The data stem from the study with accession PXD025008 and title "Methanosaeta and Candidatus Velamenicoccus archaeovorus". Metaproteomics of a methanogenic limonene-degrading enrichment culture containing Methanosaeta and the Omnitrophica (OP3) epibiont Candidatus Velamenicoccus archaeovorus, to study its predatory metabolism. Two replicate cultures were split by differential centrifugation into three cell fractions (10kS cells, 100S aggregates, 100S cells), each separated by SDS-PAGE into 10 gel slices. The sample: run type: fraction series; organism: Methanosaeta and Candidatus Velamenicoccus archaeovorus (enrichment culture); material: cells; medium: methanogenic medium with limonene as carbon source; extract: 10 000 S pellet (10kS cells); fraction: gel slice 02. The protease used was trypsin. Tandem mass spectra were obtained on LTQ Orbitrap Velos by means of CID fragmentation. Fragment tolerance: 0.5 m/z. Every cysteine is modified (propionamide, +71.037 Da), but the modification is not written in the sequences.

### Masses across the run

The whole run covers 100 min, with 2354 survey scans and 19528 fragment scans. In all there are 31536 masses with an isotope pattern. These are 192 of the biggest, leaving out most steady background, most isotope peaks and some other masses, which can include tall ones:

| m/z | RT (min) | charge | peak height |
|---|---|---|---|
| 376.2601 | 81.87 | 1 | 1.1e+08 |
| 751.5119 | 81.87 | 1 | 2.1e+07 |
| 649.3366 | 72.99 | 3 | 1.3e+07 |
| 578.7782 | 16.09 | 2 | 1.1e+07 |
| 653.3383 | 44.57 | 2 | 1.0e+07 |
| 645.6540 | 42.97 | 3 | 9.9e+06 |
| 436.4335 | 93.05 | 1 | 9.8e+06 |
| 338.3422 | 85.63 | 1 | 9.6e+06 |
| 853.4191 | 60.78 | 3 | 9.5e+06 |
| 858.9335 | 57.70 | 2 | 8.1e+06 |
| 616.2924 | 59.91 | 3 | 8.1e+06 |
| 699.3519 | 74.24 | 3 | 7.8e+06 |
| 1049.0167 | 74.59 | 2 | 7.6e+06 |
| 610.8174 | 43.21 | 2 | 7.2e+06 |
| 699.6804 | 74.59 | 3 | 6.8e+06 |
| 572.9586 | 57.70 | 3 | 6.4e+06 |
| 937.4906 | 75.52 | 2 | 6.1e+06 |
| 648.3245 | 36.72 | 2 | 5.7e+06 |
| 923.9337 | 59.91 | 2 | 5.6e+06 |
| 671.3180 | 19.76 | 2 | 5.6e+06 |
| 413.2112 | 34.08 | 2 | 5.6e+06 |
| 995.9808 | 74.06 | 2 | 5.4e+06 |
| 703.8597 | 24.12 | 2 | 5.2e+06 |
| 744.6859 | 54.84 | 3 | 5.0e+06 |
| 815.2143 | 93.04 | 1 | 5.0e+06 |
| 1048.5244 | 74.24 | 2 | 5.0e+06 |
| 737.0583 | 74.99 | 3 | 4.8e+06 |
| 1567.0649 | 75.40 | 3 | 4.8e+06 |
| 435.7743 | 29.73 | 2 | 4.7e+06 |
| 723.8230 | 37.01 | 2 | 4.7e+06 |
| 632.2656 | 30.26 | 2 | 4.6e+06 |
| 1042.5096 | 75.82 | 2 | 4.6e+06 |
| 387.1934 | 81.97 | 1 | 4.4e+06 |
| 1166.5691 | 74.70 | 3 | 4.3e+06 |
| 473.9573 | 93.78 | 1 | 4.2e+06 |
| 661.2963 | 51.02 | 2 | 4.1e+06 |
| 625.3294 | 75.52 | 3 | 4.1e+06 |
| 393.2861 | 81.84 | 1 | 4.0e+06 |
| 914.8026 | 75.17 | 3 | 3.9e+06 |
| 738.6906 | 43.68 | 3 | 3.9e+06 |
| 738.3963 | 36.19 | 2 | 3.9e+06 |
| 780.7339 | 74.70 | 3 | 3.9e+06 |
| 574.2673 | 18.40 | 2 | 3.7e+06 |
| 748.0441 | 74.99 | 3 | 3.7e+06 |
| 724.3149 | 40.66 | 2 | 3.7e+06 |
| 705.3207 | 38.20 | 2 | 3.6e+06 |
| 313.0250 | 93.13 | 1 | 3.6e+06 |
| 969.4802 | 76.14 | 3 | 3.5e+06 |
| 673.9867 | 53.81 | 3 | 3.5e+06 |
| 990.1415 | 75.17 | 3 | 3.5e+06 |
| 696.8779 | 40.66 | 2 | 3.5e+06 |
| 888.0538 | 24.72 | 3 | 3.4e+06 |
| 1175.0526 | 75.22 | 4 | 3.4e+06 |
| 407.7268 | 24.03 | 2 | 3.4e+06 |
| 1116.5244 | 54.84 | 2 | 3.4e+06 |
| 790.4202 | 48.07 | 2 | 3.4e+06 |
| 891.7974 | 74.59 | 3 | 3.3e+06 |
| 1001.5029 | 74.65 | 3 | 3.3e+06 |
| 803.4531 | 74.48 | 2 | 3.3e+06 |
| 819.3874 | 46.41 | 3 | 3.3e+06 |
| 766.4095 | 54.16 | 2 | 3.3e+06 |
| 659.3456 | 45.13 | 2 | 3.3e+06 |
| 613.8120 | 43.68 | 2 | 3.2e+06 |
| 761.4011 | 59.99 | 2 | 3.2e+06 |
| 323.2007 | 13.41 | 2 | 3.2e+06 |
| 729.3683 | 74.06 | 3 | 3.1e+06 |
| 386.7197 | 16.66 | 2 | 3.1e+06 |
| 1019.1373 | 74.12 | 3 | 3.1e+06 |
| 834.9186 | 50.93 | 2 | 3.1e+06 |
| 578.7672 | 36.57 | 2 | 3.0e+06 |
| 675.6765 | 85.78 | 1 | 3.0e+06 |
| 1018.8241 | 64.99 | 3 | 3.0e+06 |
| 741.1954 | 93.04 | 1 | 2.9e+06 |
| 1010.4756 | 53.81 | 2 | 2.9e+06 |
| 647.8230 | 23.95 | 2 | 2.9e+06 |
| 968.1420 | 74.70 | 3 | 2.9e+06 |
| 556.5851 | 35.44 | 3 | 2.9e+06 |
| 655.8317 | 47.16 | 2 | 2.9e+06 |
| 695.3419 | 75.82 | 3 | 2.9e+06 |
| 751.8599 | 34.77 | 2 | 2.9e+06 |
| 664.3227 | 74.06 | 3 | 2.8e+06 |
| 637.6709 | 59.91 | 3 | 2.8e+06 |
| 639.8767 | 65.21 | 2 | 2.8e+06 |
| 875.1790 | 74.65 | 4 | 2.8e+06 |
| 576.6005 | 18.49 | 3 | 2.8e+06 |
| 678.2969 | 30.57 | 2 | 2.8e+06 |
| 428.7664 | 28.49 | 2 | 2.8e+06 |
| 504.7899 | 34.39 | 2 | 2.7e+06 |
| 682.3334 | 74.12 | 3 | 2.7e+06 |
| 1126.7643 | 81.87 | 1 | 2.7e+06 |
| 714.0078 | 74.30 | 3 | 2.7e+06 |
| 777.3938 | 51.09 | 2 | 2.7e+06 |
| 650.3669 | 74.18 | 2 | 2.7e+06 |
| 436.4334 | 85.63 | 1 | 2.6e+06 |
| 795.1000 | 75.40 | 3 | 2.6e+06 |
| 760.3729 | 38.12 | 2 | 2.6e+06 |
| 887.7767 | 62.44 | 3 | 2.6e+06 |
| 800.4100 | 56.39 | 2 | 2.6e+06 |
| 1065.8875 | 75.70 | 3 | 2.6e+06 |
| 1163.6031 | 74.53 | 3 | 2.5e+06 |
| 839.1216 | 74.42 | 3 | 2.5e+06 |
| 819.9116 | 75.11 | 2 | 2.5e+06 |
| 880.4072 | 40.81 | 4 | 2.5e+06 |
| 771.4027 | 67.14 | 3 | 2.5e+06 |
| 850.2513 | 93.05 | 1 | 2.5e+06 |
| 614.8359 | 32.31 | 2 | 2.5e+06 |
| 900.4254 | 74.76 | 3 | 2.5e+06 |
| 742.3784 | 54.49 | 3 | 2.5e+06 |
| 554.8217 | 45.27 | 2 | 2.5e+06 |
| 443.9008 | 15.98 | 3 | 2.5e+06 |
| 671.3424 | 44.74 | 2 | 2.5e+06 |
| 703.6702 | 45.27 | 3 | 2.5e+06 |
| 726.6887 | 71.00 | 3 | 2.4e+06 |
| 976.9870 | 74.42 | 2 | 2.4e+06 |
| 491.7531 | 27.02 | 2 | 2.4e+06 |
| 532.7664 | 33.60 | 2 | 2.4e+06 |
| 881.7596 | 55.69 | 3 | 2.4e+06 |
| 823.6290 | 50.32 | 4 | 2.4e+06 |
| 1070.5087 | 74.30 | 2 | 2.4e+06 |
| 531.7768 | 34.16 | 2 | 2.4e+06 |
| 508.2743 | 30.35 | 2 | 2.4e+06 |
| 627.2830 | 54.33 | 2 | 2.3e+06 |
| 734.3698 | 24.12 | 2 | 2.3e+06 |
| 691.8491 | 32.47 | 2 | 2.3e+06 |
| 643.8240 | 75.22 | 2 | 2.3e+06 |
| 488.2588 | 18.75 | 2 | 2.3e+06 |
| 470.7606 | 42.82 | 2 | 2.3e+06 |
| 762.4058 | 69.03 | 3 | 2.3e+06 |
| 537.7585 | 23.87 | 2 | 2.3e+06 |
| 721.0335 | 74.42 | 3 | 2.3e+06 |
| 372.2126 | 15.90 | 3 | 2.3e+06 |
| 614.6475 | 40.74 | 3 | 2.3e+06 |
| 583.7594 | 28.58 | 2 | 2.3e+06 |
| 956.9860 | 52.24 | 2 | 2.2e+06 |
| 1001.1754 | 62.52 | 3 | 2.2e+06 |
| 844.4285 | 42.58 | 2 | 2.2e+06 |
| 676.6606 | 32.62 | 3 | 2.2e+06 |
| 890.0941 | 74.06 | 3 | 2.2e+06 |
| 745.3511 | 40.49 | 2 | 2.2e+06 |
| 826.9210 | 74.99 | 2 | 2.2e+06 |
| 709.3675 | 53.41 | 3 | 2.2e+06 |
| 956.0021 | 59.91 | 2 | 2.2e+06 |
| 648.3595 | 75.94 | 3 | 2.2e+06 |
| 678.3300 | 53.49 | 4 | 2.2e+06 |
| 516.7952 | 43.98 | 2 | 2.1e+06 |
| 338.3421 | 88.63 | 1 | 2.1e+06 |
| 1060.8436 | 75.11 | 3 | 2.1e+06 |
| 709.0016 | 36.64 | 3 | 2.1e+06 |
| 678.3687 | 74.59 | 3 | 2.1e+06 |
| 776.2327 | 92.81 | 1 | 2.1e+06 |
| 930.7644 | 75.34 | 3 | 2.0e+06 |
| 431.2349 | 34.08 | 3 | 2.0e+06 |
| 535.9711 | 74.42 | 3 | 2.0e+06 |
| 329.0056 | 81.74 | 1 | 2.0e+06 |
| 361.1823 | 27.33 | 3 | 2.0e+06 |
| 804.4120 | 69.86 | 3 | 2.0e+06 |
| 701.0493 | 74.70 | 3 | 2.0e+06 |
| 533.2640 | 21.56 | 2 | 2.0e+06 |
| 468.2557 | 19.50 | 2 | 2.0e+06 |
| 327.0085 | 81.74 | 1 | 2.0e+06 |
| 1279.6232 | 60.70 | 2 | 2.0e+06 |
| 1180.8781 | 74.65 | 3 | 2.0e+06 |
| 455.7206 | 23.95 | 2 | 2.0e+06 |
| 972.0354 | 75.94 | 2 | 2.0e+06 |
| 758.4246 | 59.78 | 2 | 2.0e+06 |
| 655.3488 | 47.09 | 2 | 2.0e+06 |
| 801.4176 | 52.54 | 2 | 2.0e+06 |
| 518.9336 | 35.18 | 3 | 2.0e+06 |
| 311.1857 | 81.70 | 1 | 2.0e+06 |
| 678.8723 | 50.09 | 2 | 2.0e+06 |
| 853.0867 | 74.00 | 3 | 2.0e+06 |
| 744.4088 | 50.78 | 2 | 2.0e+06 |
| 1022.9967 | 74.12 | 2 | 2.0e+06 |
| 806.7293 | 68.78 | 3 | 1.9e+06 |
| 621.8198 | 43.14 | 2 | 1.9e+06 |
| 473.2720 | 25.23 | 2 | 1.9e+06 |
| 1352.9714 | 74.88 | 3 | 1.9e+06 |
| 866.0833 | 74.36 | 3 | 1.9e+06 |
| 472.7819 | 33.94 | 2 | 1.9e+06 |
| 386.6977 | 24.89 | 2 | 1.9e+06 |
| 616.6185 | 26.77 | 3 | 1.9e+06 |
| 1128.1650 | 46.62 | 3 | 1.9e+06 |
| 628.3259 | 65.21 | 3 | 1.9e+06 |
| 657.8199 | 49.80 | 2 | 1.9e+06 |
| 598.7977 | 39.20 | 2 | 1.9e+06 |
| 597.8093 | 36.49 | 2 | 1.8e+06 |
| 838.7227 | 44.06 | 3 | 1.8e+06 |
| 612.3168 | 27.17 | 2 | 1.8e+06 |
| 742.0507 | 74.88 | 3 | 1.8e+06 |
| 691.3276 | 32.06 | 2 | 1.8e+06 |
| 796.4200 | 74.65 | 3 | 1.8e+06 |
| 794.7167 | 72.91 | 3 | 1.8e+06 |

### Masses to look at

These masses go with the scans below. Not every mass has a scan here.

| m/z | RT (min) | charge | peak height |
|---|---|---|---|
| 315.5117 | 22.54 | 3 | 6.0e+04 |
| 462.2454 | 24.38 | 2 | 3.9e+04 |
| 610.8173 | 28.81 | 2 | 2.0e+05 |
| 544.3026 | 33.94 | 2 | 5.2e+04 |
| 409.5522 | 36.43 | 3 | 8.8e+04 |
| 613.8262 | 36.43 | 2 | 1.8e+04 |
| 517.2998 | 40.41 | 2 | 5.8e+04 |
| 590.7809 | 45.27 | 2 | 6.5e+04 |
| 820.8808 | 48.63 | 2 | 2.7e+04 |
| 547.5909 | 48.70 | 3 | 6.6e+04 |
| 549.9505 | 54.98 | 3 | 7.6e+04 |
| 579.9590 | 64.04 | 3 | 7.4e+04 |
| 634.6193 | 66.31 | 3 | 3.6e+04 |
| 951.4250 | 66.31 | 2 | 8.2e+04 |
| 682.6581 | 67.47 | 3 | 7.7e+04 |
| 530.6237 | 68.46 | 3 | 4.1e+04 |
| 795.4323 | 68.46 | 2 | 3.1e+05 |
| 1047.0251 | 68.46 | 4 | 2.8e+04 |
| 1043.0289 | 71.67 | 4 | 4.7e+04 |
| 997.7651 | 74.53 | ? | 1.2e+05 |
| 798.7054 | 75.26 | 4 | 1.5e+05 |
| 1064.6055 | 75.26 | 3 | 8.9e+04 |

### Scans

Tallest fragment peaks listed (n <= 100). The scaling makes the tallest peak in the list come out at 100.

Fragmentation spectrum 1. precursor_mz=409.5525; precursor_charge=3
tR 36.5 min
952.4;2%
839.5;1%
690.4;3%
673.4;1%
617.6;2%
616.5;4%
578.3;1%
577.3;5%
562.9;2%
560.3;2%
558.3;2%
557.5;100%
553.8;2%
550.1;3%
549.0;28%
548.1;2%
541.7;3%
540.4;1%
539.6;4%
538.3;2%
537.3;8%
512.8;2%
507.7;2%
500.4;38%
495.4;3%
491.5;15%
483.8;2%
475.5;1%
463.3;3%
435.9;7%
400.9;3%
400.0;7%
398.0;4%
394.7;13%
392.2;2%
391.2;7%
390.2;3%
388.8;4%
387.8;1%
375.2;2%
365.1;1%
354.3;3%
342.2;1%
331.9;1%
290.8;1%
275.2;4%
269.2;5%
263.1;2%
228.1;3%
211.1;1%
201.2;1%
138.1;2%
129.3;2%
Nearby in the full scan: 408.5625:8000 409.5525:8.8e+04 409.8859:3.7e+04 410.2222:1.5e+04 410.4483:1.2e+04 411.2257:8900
Peak annotations:
557.5  y9^2
500.4  y8^2
491.5  y8-18^2
537.3  y4
435.9  y7^2
269.2  y4^2
577.3  b5
275.2  y2
228.1  b2
390.2  y3
690.4  b6
354.3  y6^2
538.3  y4 M+1
952.4  b8
578.3  b5 M+1
Interpretation: INEYGIFDKK
P(correct): 0.99
Lower-ranked matches: none in contention

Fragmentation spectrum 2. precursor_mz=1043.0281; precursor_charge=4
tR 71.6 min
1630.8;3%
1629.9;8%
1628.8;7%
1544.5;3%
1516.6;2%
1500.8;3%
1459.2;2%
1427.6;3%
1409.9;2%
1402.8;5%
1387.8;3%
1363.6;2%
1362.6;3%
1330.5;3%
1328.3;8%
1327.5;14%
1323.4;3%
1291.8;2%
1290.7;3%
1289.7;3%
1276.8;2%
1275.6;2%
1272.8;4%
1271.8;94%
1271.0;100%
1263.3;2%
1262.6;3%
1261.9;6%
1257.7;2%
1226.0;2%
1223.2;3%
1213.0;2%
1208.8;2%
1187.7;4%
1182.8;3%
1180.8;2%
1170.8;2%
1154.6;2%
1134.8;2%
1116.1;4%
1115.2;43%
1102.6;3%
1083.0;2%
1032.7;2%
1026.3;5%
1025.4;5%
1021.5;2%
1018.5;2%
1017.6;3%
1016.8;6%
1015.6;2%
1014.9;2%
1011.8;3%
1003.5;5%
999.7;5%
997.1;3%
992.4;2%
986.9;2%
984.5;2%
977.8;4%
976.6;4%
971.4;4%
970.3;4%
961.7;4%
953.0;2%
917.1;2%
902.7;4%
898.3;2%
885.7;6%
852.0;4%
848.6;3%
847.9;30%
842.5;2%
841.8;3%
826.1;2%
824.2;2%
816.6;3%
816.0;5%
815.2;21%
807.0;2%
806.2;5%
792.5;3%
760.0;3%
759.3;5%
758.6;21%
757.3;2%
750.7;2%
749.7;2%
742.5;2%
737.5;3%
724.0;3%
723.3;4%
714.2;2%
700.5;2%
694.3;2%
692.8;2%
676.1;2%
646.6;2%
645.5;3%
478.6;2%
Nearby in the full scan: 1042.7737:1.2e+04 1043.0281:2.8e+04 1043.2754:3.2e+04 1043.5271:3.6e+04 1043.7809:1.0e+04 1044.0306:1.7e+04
Peak annotations:
1271.0  y24^2
847.9  y24^3
758.6  b13^2
815.2  b14^2 or y23^3
1327.5  y25^2
976.6  b8
1289.7  y11
992.4  y8
Interpretation: AMFNDLRQPIEEALPSQPVEVTGLSGVPEAGDHFYVVR at M+1
P(correct): 0.75
Lower-ranked matches: AMFN[Deamidated]DLRQPIEEALPSQPVEVTGLSGVPEAGDHFYVVR (prob. 0.05); something unlisted (prob. 0.20)

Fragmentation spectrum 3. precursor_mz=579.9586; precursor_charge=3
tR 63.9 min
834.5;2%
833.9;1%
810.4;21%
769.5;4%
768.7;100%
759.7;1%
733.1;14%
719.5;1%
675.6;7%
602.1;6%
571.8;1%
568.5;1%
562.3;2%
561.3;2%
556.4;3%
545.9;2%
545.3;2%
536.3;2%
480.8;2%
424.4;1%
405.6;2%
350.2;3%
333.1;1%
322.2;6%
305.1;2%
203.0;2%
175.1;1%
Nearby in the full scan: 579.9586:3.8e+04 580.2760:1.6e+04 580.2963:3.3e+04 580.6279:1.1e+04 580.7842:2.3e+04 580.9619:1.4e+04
Peak annotations:
768.7  y13^2
733.1  y12^2
675.6  y11^2
322.2  y2
602.1  y10^2
556.4  y14^3
545.3  y9^2
Interpretation: AMADFLEIKGENPFR
P(correct): 0.99
Lower-ranked matches: none in contention

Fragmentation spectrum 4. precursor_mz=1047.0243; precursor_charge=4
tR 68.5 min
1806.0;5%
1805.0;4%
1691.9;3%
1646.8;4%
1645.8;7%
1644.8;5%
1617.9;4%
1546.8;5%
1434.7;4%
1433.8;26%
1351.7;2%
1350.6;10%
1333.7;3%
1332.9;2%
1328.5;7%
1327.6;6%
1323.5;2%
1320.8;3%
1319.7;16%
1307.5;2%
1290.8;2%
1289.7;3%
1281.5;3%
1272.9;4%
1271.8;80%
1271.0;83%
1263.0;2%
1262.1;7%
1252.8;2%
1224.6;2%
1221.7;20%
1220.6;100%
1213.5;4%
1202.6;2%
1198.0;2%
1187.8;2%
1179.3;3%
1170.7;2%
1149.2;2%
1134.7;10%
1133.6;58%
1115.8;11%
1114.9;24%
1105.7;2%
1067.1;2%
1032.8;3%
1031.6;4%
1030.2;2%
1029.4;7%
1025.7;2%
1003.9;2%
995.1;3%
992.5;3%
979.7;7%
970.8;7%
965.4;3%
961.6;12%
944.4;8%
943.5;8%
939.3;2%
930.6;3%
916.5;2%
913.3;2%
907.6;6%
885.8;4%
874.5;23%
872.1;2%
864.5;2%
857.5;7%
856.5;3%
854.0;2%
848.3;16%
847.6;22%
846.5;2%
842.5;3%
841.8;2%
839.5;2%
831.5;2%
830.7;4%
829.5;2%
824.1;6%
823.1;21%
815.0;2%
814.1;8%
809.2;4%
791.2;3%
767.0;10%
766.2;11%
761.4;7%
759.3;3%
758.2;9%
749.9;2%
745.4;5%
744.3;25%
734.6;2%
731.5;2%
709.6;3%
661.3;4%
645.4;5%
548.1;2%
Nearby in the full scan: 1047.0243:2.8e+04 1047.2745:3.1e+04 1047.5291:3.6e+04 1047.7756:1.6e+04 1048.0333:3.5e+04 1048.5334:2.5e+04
Peak annotations:
1271.0  y24^2
1114.9  y21^2
847.6  y24^3
823.1  b14^2
766.2  b13^2
814.1  b14-18^2
1645.8  y15
1644.8  b14
1646.8  y15 M+1
1289.7  y11
1202.6  b10
1290.8  y11 M+1
864.5  b7
Interpretation: AM[Oxidation]FNDLRQPIEEALPSQPVEVTGLSGVPEAGDHFYVVR at M+1
P(correct): 0.80
Lower-ranked matches: AM[Oxidation]FNDLRQPIEEALPSQ[Deamidated]PVEVTGLSGVPEAGDHFYVVR (prob. 0.05); something unlisted (prob. 0.15)

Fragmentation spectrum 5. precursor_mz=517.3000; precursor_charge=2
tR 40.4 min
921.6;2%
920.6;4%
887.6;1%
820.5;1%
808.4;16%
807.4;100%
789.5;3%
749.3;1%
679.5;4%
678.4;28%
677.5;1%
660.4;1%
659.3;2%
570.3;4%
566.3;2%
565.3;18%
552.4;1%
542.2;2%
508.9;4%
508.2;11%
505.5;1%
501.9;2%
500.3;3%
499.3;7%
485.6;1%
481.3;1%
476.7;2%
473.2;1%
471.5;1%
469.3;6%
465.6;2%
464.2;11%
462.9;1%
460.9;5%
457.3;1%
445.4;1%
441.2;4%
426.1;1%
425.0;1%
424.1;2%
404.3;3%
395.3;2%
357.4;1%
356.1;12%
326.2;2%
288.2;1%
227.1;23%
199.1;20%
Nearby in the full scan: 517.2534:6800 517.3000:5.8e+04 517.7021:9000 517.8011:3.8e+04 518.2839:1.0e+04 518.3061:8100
Peak annotations:
807.4  y7
678.4  y6
227.1  b2
199.1  a2
565.3  y5
808.4  y7 M+1
356.1  b3
508.2  precursor-18^2
464.2  y4
469.3  b4
460.9  y8^2
570.3  b5
920.6  y8
679.5  y6 M+1
441.2  a4
404.3  y7^2
789.5  y7-18
566.3  y5 M+1
395.3  y7-18^2
921.6  y8 M+1
Interpretation: LLEITPGYK
P(correct): 0.99
Lower-ranked matches: none in contention

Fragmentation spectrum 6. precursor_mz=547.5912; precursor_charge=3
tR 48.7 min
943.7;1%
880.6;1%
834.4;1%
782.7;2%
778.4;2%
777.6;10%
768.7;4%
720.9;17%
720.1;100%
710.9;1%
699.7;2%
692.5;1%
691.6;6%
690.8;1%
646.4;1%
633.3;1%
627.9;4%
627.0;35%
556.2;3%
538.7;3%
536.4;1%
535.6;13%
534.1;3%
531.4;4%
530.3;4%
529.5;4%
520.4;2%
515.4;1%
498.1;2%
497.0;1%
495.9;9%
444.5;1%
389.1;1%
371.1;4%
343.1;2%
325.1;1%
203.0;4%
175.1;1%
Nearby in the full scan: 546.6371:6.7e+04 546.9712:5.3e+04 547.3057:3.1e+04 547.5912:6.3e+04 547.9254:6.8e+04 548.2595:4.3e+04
Peak annotations:
720.1  y11^2
627.0  y9^2
777.6  y12^2
495.9  y7^2
691.6  y10^2
203.0  b2
371.1  b4-18
556.2  y4
Interpretation: SDGEYVRDYFYVK
P(correct): 0.95
Lower-ranked matches: none in contention

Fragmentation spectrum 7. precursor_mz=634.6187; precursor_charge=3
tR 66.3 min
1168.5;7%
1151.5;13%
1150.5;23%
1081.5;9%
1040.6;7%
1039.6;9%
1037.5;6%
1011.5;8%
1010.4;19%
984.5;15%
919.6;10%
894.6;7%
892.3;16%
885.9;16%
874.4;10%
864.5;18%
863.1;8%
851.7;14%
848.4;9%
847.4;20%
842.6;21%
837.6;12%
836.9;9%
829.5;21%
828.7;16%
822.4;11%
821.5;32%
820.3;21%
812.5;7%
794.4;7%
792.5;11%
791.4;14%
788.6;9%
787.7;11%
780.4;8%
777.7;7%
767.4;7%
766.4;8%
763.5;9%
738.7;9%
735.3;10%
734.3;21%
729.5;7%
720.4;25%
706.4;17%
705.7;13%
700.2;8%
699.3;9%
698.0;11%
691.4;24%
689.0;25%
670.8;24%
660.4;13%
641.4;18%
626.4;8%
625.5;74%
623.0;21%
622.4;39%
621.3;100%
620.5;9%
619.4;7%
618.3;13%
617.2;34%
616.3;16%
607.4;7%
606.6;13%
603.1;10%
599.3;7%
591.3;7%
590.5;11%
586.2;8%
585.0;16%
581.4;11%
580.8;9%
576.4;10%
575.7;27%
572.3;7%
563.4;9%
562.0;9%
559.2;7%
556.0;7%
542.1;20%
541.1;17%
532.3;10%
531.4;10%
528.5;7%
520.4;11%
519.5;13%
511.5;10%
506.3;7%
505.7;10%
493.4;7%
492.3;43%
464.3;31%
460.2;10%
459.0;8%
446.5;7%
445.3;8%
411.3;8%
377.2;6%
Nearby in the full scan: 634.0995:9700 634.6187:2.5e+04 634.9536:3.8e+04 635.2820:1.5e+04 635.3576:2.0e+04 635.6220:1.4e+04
Peak annotations:
621.3  y5
492.3  y4
622.4  y5 M+1
821.5  y7
734.3  b7 or y6
847.4  b8
1010.4  b9
864.5  b16^2
641.4  b12^2
892.3  y8
585.0  y10^2 or b11^2
851.7  y15^2
822.4  y7 M+1
505.7  b9^2
848.4  b8 M+1
1081.5  b10
763.5  b14^2
411.3  y7^2
445.3  b4
1011.5  b9 M+1
729.5  y13^2
528.5  y9^2
493.4  y4 M+1
377.2  y3
1037.5  y9-18
Interpretation: LSEDSSDLYASLEDMAR
P(correct): 0.99
Lower-ranked matches: none in contention

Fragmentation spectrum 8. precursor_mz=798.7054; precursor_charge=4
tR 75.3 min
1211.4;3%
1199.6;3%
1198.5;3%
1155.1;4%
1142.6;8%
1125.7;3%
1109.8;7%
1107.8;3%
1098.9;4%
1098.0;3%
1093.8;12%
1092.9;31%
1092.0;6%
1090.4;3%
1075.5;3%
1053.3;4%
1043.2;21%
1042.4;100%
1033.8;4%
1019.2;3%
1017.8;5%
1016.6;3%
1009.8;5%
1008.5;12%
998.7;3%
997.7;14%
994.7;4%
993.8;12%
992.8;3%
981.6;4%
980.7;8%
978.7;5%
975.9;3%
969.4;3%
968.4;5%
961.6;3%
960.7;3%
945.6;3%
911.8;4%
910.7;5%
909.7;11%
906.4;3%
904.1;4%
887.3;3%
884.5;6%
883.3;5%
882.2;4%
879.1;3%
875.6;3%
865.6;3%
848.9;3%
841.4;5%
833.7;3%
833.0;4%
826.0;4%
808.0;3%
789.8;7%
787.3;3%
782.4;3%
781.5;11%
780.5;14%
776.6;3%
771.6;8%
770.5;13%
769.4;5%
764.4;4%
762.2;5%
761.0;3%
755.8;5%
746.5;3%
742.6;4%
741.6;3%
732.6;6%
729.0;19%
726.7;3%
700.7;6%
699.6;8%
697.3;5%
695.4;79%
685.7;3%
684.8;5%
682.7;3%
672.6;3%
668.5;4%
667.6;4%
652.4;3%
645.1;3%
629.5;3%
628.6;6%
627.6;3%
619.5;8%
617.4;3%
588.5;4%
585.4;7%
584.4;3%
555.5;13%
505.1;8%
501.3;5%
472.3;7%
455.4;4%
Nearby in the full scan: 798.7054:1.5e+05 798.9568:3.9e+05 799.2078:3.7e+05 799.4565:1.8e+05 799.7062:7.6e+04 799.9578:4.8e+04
Peak annotations:
1042.4  y20^2
695.4  y20^3
1092.9  y21^2
729.0  y21^3
997.7  y9
555.5  b11^2
993.8  y19^2
909.7  b9
1109.8  b11
910.7  b9 M+1
672.6  y6
584.4  b6
998.7  y9 M+1
Interpretation: IAGVQDIVLVTPPDASGHVNPNILVIADLLK
P(correct): 0.90
Lower-ranked matches: none in contention

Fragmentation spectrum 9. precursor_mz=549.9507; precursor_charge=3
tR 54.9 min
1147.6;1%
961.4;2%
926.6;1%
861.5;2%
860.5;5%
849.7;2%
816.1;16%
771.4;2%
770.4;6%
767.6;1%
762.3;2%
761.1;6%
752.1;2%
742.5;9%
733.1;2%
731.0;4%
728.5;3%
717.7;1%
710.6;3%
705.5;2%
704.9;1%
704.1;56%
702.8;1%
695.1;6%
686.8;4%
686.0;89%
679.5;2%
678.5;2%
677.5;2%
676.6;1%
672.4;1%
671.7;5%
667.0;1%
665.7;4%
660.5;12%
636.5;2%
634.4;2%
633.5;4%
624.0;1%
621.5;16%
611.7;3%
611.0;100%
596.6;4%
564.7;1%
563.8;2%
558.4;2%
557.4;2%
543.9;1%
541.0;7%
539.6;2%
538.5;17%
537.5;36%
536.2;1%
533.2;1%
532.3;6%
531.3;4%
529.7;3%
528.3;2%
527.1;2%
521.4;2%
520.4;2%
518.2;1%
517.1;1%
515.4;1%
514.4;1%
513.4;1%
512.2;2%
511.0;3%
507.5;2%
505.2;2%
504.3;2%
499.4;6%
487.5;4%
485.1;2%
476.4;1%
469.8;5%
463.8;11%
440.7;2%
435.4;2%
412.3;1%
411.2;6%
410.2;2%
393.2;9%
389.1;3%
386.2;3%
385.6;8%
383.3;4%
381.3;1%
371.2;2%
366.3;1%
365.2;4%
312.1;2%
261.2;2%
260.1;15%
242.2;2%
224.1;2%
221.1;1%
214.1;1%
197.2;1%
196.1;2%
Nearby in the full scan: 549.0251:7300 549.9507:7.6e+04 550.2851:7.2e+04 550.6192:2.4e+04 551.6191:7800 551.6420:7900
Peak annotations:
611.0  y10^2
686.0  b12-18^2
704.1  y12^2
537.5  y9^2
621.5  b11-18^2
260.1  y2
660.5  y11^2
463.8  y8^2
742.5  b13-18^2
385.6  y6^2
770.4  y6
411.2  b4-17
860.5  b8-18
633.5  y5
389.1  y3
771.4  y6 M+1
557.4  b5-18
634.4  y5 M+1
861.5  b8-18 M+1
412.3  b4-17 M+1
Interpretation: QLSVFFGVHEDEIK
P(correct): 0.99
Lower-ranked matches: none in contention

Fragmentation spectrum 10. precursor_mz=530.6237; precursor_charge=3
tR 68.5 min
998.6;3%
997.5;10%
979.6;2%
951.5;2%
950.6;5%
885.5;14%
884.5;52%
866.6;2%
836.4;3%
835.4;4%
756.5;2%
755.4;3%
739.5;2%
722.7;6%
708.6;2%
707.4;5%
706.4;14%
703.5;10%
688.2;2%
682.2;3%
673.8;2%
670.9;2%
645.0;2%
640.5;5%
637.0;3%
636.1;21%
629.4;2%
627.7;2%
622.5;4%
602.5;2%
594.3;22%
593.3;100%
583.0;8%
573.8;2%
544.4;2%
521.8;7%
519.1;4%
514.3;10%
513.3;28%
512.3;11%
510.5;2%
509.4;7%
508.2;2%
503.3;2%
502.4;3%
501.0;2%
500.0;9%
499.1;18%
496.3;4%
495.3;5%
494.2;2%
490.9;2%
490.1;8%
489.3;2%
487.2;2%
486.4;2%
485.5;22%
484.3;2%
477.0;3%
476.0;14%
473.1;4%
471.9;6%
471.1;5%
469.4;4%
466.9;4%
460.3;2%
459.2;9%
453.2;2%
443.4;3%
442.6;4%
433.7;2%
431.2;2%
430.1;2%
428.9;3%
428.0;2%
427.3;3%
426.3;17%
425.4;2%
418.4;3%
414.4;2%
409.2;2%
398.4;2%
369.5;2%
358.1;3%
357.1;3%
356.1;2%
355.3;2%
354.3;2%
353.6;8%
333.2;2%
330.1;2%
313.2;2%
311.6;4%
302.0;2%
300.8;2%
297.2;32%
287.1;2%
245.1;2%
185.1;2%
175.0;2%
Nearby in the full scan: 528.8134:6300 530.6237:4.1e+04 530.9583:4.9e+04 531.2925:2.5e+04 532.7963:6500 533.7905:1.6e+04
Peak annotations:
593.3  y4
884.5  b9
297.2  y4^2
594.3  y4 M+1
499.1  b10^2
426.3  b5
706.4  y5
476.0  y7^2
885.5  b9 M+1
997.5  b10
703.5  y12^2
640.5  b7
707.4  y5 M+1
835.4  y6
998.6  b10 M+1
755.4  b8
427.3  b5 M+1
185.1  b2
Interpretation: LAAGLTLDEIPYWK
P(correct): 0.99
Lower-ranked matches: none in contention

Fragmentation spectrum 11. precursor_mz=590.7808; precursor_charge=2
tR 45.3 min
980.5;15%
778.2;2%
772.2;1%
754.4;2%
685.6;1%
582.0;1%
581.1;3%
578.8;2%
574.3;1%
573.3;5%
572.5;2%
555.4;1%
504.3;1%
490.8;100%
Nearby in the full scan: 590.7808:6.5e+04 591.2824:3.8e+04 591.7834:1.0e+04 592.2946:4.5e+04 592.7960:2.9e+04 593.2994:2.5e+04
Peak annotations:
490.8  y8^2
980.5  y8
754.4  y6
Interpretation: SLPEFEAMEK
P(correct): 0.90
Lower-ranked matches: none in contention

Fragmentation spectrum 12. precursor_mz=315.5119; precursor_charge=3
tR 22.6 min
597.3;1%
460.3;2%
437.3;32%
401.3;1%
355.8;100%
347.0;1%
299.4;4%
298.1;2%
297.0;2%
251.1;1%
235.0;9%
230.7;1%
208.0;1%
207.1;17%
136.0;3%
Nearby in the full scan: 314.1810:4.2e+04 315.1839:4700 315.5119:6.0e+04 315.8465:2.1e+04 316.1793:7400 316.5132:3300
Peak annotations:
355.8  y6^2
437.3  y7^2
207.1  a2
235.0  b2
299.4  y5^2
136.0  Y immonium
460.3  y4
597.3  y5
Interpretation: AYIHLAEK
P(correct): 0.99
Lower-ranked matches: none in contention

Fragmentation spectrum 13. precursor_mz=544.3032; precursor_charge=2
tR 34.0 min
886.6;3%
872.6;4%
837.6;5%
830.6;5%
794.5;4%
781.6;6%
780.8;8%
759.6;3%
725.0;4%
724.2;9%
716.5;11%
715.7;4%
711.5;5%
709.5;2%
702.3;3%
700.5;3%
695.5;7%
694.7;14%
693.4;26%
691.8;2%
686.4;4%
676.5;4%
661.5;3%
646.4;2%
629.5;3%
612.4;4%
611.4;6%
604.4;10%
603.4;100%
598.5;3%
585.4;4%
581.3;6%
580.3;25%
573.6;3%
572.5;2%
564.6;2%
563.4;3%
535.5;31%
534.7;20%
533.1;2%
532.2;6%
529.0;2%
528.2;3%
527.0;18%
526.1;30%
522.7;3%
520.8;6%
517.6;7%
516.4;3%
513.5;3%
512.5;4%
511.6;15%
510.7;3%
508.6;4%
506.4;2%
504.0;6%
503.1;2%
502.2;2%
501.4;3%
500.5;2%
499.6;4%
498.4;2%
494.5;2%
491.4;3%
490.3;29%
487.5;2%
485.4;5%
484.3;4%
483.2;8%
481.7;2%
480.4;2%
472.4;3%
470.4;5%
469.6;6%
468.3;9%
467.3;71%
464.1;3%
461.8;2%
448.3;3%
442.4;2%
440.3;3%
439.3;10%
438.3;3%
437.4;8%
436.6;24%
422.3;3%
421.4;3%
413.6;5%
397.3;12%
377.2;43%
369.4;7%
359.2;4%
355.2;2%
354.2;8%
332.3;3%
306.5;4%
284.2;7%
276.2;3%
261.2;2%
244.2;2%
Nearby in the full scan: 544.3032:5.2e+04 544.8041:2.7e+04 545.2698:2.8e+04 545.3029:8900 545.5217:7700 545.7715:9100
Peak annotations:
603.4  y5
467.3  b5-18
377.2  y3
535.5  precursor-18^2
490.3  y4
693.4  b7-18
580.3  b6-18
716.5  y6
604.4  y5 M+1
354.2  b4-18
711.5  b7
485.4  b5
794.5  b8-18
491.4  y4 M+1
276.2  y2
598.5  b6
Interpretation: EGANILITEK
P(correct): 0.99
Lower-ranked matches: none in contention

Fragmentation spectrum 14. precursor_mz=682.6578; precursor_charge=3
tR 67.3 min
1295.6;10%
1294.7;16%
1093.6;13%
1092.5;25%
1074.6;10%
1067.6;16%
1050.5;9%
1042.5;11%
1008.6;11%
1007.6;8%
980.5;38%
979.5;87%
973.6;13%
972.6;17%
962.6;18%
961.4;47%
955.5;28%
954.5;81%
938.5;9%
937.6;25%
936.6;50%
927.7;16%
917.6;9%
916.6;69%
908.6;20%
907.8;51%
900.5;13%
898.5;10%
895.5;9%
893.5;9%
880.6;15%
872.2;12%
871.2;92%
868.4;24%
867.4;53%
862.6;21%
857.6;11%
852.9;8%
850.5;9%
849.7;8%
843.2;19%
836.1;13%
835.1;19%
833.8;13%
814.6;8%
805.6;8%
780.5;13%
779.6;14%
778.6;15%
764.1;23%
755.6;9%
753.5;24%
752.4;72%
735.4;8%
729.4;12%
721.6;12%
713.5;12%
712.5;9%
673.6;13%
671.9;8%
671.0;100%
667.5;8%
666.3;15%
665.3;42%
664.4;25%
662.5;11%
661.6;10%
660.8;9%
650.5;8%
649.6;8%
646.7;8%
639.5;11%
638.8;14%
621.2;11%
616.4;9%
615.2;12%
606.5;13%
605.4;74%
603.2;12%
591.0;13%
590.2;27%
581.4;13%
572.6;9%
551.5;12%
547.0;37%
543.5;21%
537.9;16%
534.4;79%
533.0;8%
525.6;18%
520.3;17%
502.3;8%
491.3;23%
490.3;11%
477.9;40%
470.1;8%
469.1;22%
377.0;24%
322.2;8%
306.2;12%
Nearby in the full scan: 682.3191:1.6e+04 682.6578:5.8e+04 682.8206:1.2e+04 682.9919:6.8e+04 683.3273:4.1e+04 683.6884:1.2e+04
Peak annotations:
871.2  b17^2
979.5  b10
954.5  y8
534.4  y9^2
605.4  y5
752.4  y6
916.6  y17^2
867.4  y7
936.6  b18^2
477.9  y8^2
980.5  b10 M+1
547.0  b11^2
955.5  y8 M+1
1092.5  b11
868.4  y7 M+1
753.5  y6 M+1
491.3  y4
764.1  y14^2
843.2  y16^2
520.3  b5
1294.7  b13
778.6  b15^2
606.5  y5 M+1
1093.6  b11 M+1
721.6  b14^2
306.2  y2
713.5  y13^2
490.3  b10^2
1074.6  b11-18
1295.6  b13 M+1
502.3  b5-18
814.6  y15^2
735.4  y6-17
Interpretation: LTFGTTSDGVLSDFNNAMR
P(correct): 0.99
Lower-ranked matches: none in contention

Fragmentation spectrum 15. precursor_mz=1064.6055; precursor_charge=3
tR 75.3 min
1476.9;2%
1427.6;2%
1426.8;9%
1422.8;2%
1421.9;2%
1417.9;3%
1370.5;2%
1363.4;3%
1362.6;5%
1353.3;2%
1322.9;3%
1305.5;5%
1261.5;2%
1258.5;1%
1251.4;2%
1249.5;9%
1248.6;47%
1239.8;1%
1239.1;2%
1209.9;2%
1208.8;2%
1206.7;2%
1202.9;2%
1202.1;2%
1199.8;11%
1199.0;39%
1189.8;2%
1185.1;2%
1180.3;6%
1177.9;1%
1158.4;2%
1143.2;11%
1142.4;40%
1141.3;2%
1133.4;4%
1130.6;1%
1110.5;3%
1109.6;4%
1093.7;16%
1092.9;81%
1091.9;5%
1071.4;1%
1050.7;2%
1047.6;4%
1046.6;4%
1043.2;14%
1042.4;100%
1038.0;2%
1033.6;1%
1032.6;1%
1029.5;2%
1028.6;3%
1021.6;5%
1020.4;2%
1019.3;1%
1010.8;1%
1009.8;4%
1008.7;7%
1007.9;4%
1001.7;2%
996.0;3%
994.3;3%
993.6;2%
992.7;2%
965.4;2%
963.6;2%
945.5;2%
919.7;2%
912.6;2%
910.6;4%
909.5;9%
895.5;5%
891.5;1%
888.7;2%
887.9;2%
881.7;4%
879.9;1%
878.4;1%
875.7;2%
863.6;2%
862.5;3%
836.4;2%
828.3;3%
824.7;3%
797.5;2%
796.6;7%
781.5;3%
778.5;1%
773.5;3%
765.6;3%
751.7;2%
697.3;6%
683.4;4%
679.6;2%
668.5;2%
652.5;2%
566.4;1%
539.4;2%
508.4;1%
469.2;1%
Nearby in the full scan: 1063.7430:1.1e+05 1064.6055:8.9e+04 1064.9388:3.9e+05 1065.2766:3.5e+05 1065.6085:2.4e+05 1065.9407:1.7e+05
The same neutral mass as scan 8, at another charge and at about the same time. Shared peaks include scan 8's b9, b11, y20^2 and y21^2.
Peak annotations:
1042.4  y20^2
1092.9  y21^2
1248.6  y24^2
1142.4  y22^2
1199.0  y23^2
909.5  b9
1426.8  y27^2
796.6  b8
1008.7  b10
697.3  b7
1109.6  b11
910.6  b9 M+1
1009.8  b10 M+1
1110.5  b11 M+1
1322.9  y12
797.5  b8 M+1
1208.8  y11
Interpretation: IAGVQDIVLVTPPDASGHVNPNILVIADLLK
P(correct): 0.90
Lower-ranked matches: none in contention

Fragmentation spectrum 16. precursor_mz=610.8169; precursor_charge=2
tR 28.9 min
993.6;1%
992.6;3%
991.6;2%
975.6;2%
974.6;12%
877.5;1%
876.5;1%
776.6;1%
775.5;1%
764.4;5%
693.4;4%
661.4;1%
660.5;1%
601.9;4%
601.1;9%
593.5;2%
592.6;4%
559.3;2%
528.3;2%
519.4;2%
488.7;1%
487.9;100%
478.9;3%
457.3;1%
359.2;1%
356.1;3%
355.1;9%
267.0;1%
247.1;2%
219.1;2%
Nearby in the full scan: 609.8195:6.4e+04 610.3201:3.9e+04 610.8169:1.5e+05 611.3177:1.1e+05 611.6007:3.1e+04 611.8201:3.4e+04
Peak annotations:
487.9  y10^2
974.6  y10
764.4  y8
693.4  y7
478.9  y10-18^2
519.4  y5
528.3  b5
247.1  b2
457.3  b4
Interpretation: FVPIASSGDTAR
P(correct): 0.99
Lower-ranked matches: none in contention

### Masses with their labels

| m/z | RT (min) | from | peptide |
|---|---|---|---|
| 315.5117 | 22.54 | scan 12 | AYIHLAEK |
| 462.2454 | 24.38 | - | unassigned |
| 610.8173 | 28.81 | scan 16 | FVPIASSGDTAR |
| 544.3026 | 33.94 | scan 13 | EGANILITEK |
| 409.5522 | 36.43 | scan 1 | INEYGIFDKK |
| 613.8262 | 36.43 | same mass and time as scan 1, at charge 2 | INEYGIFDKK |
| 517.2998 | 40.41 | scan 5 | LLEITPGYK |
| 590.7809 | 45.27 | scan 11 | SLPEFEAMEK |
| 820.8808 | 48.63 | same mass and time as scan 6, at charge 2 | SDGEYVRDYFYVK |
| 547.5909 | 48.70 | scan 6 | SDGEYVRDYFYVK |
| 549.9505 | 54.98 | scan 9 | QLSVFFGVHEDEIK |
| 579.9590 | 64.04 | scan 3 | AMADFLEIKGENPFR |
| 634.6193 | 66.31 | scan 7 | LSEDSSDLYASLEDMAR |
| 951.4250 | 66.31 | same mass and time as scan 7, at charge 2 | LSEDSSDLYASLEDMAR |
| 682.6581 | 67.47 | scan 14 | LTFGTTSDGVLSDFNNAMR |
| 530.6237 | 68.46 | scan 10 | LAAGLTLDEIPYWK |
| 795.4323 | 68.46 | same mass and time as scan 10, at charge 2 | LAAGLTLDEIPYWK |
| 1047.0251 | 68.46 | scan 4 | AM[Oxidation]FNDLRQPIEEALPSQPVEVTGLSGVPEAGDHFYVVR at M+1 (uncertain) |
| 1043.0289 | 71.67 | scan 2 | AMFNDLRQPIEEALPSQPVEVTGLSGVPEAGDHFYVVR at M+1 (uncertain) |
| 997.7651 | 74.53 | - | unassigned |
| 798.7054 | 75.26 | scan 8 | IAGVQDIVLVTPPDASGHVNPNILVIADLLK |
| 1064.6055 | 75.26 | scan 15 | IAGVQDIVLVTPPDASGHVNPNILVIADLLK |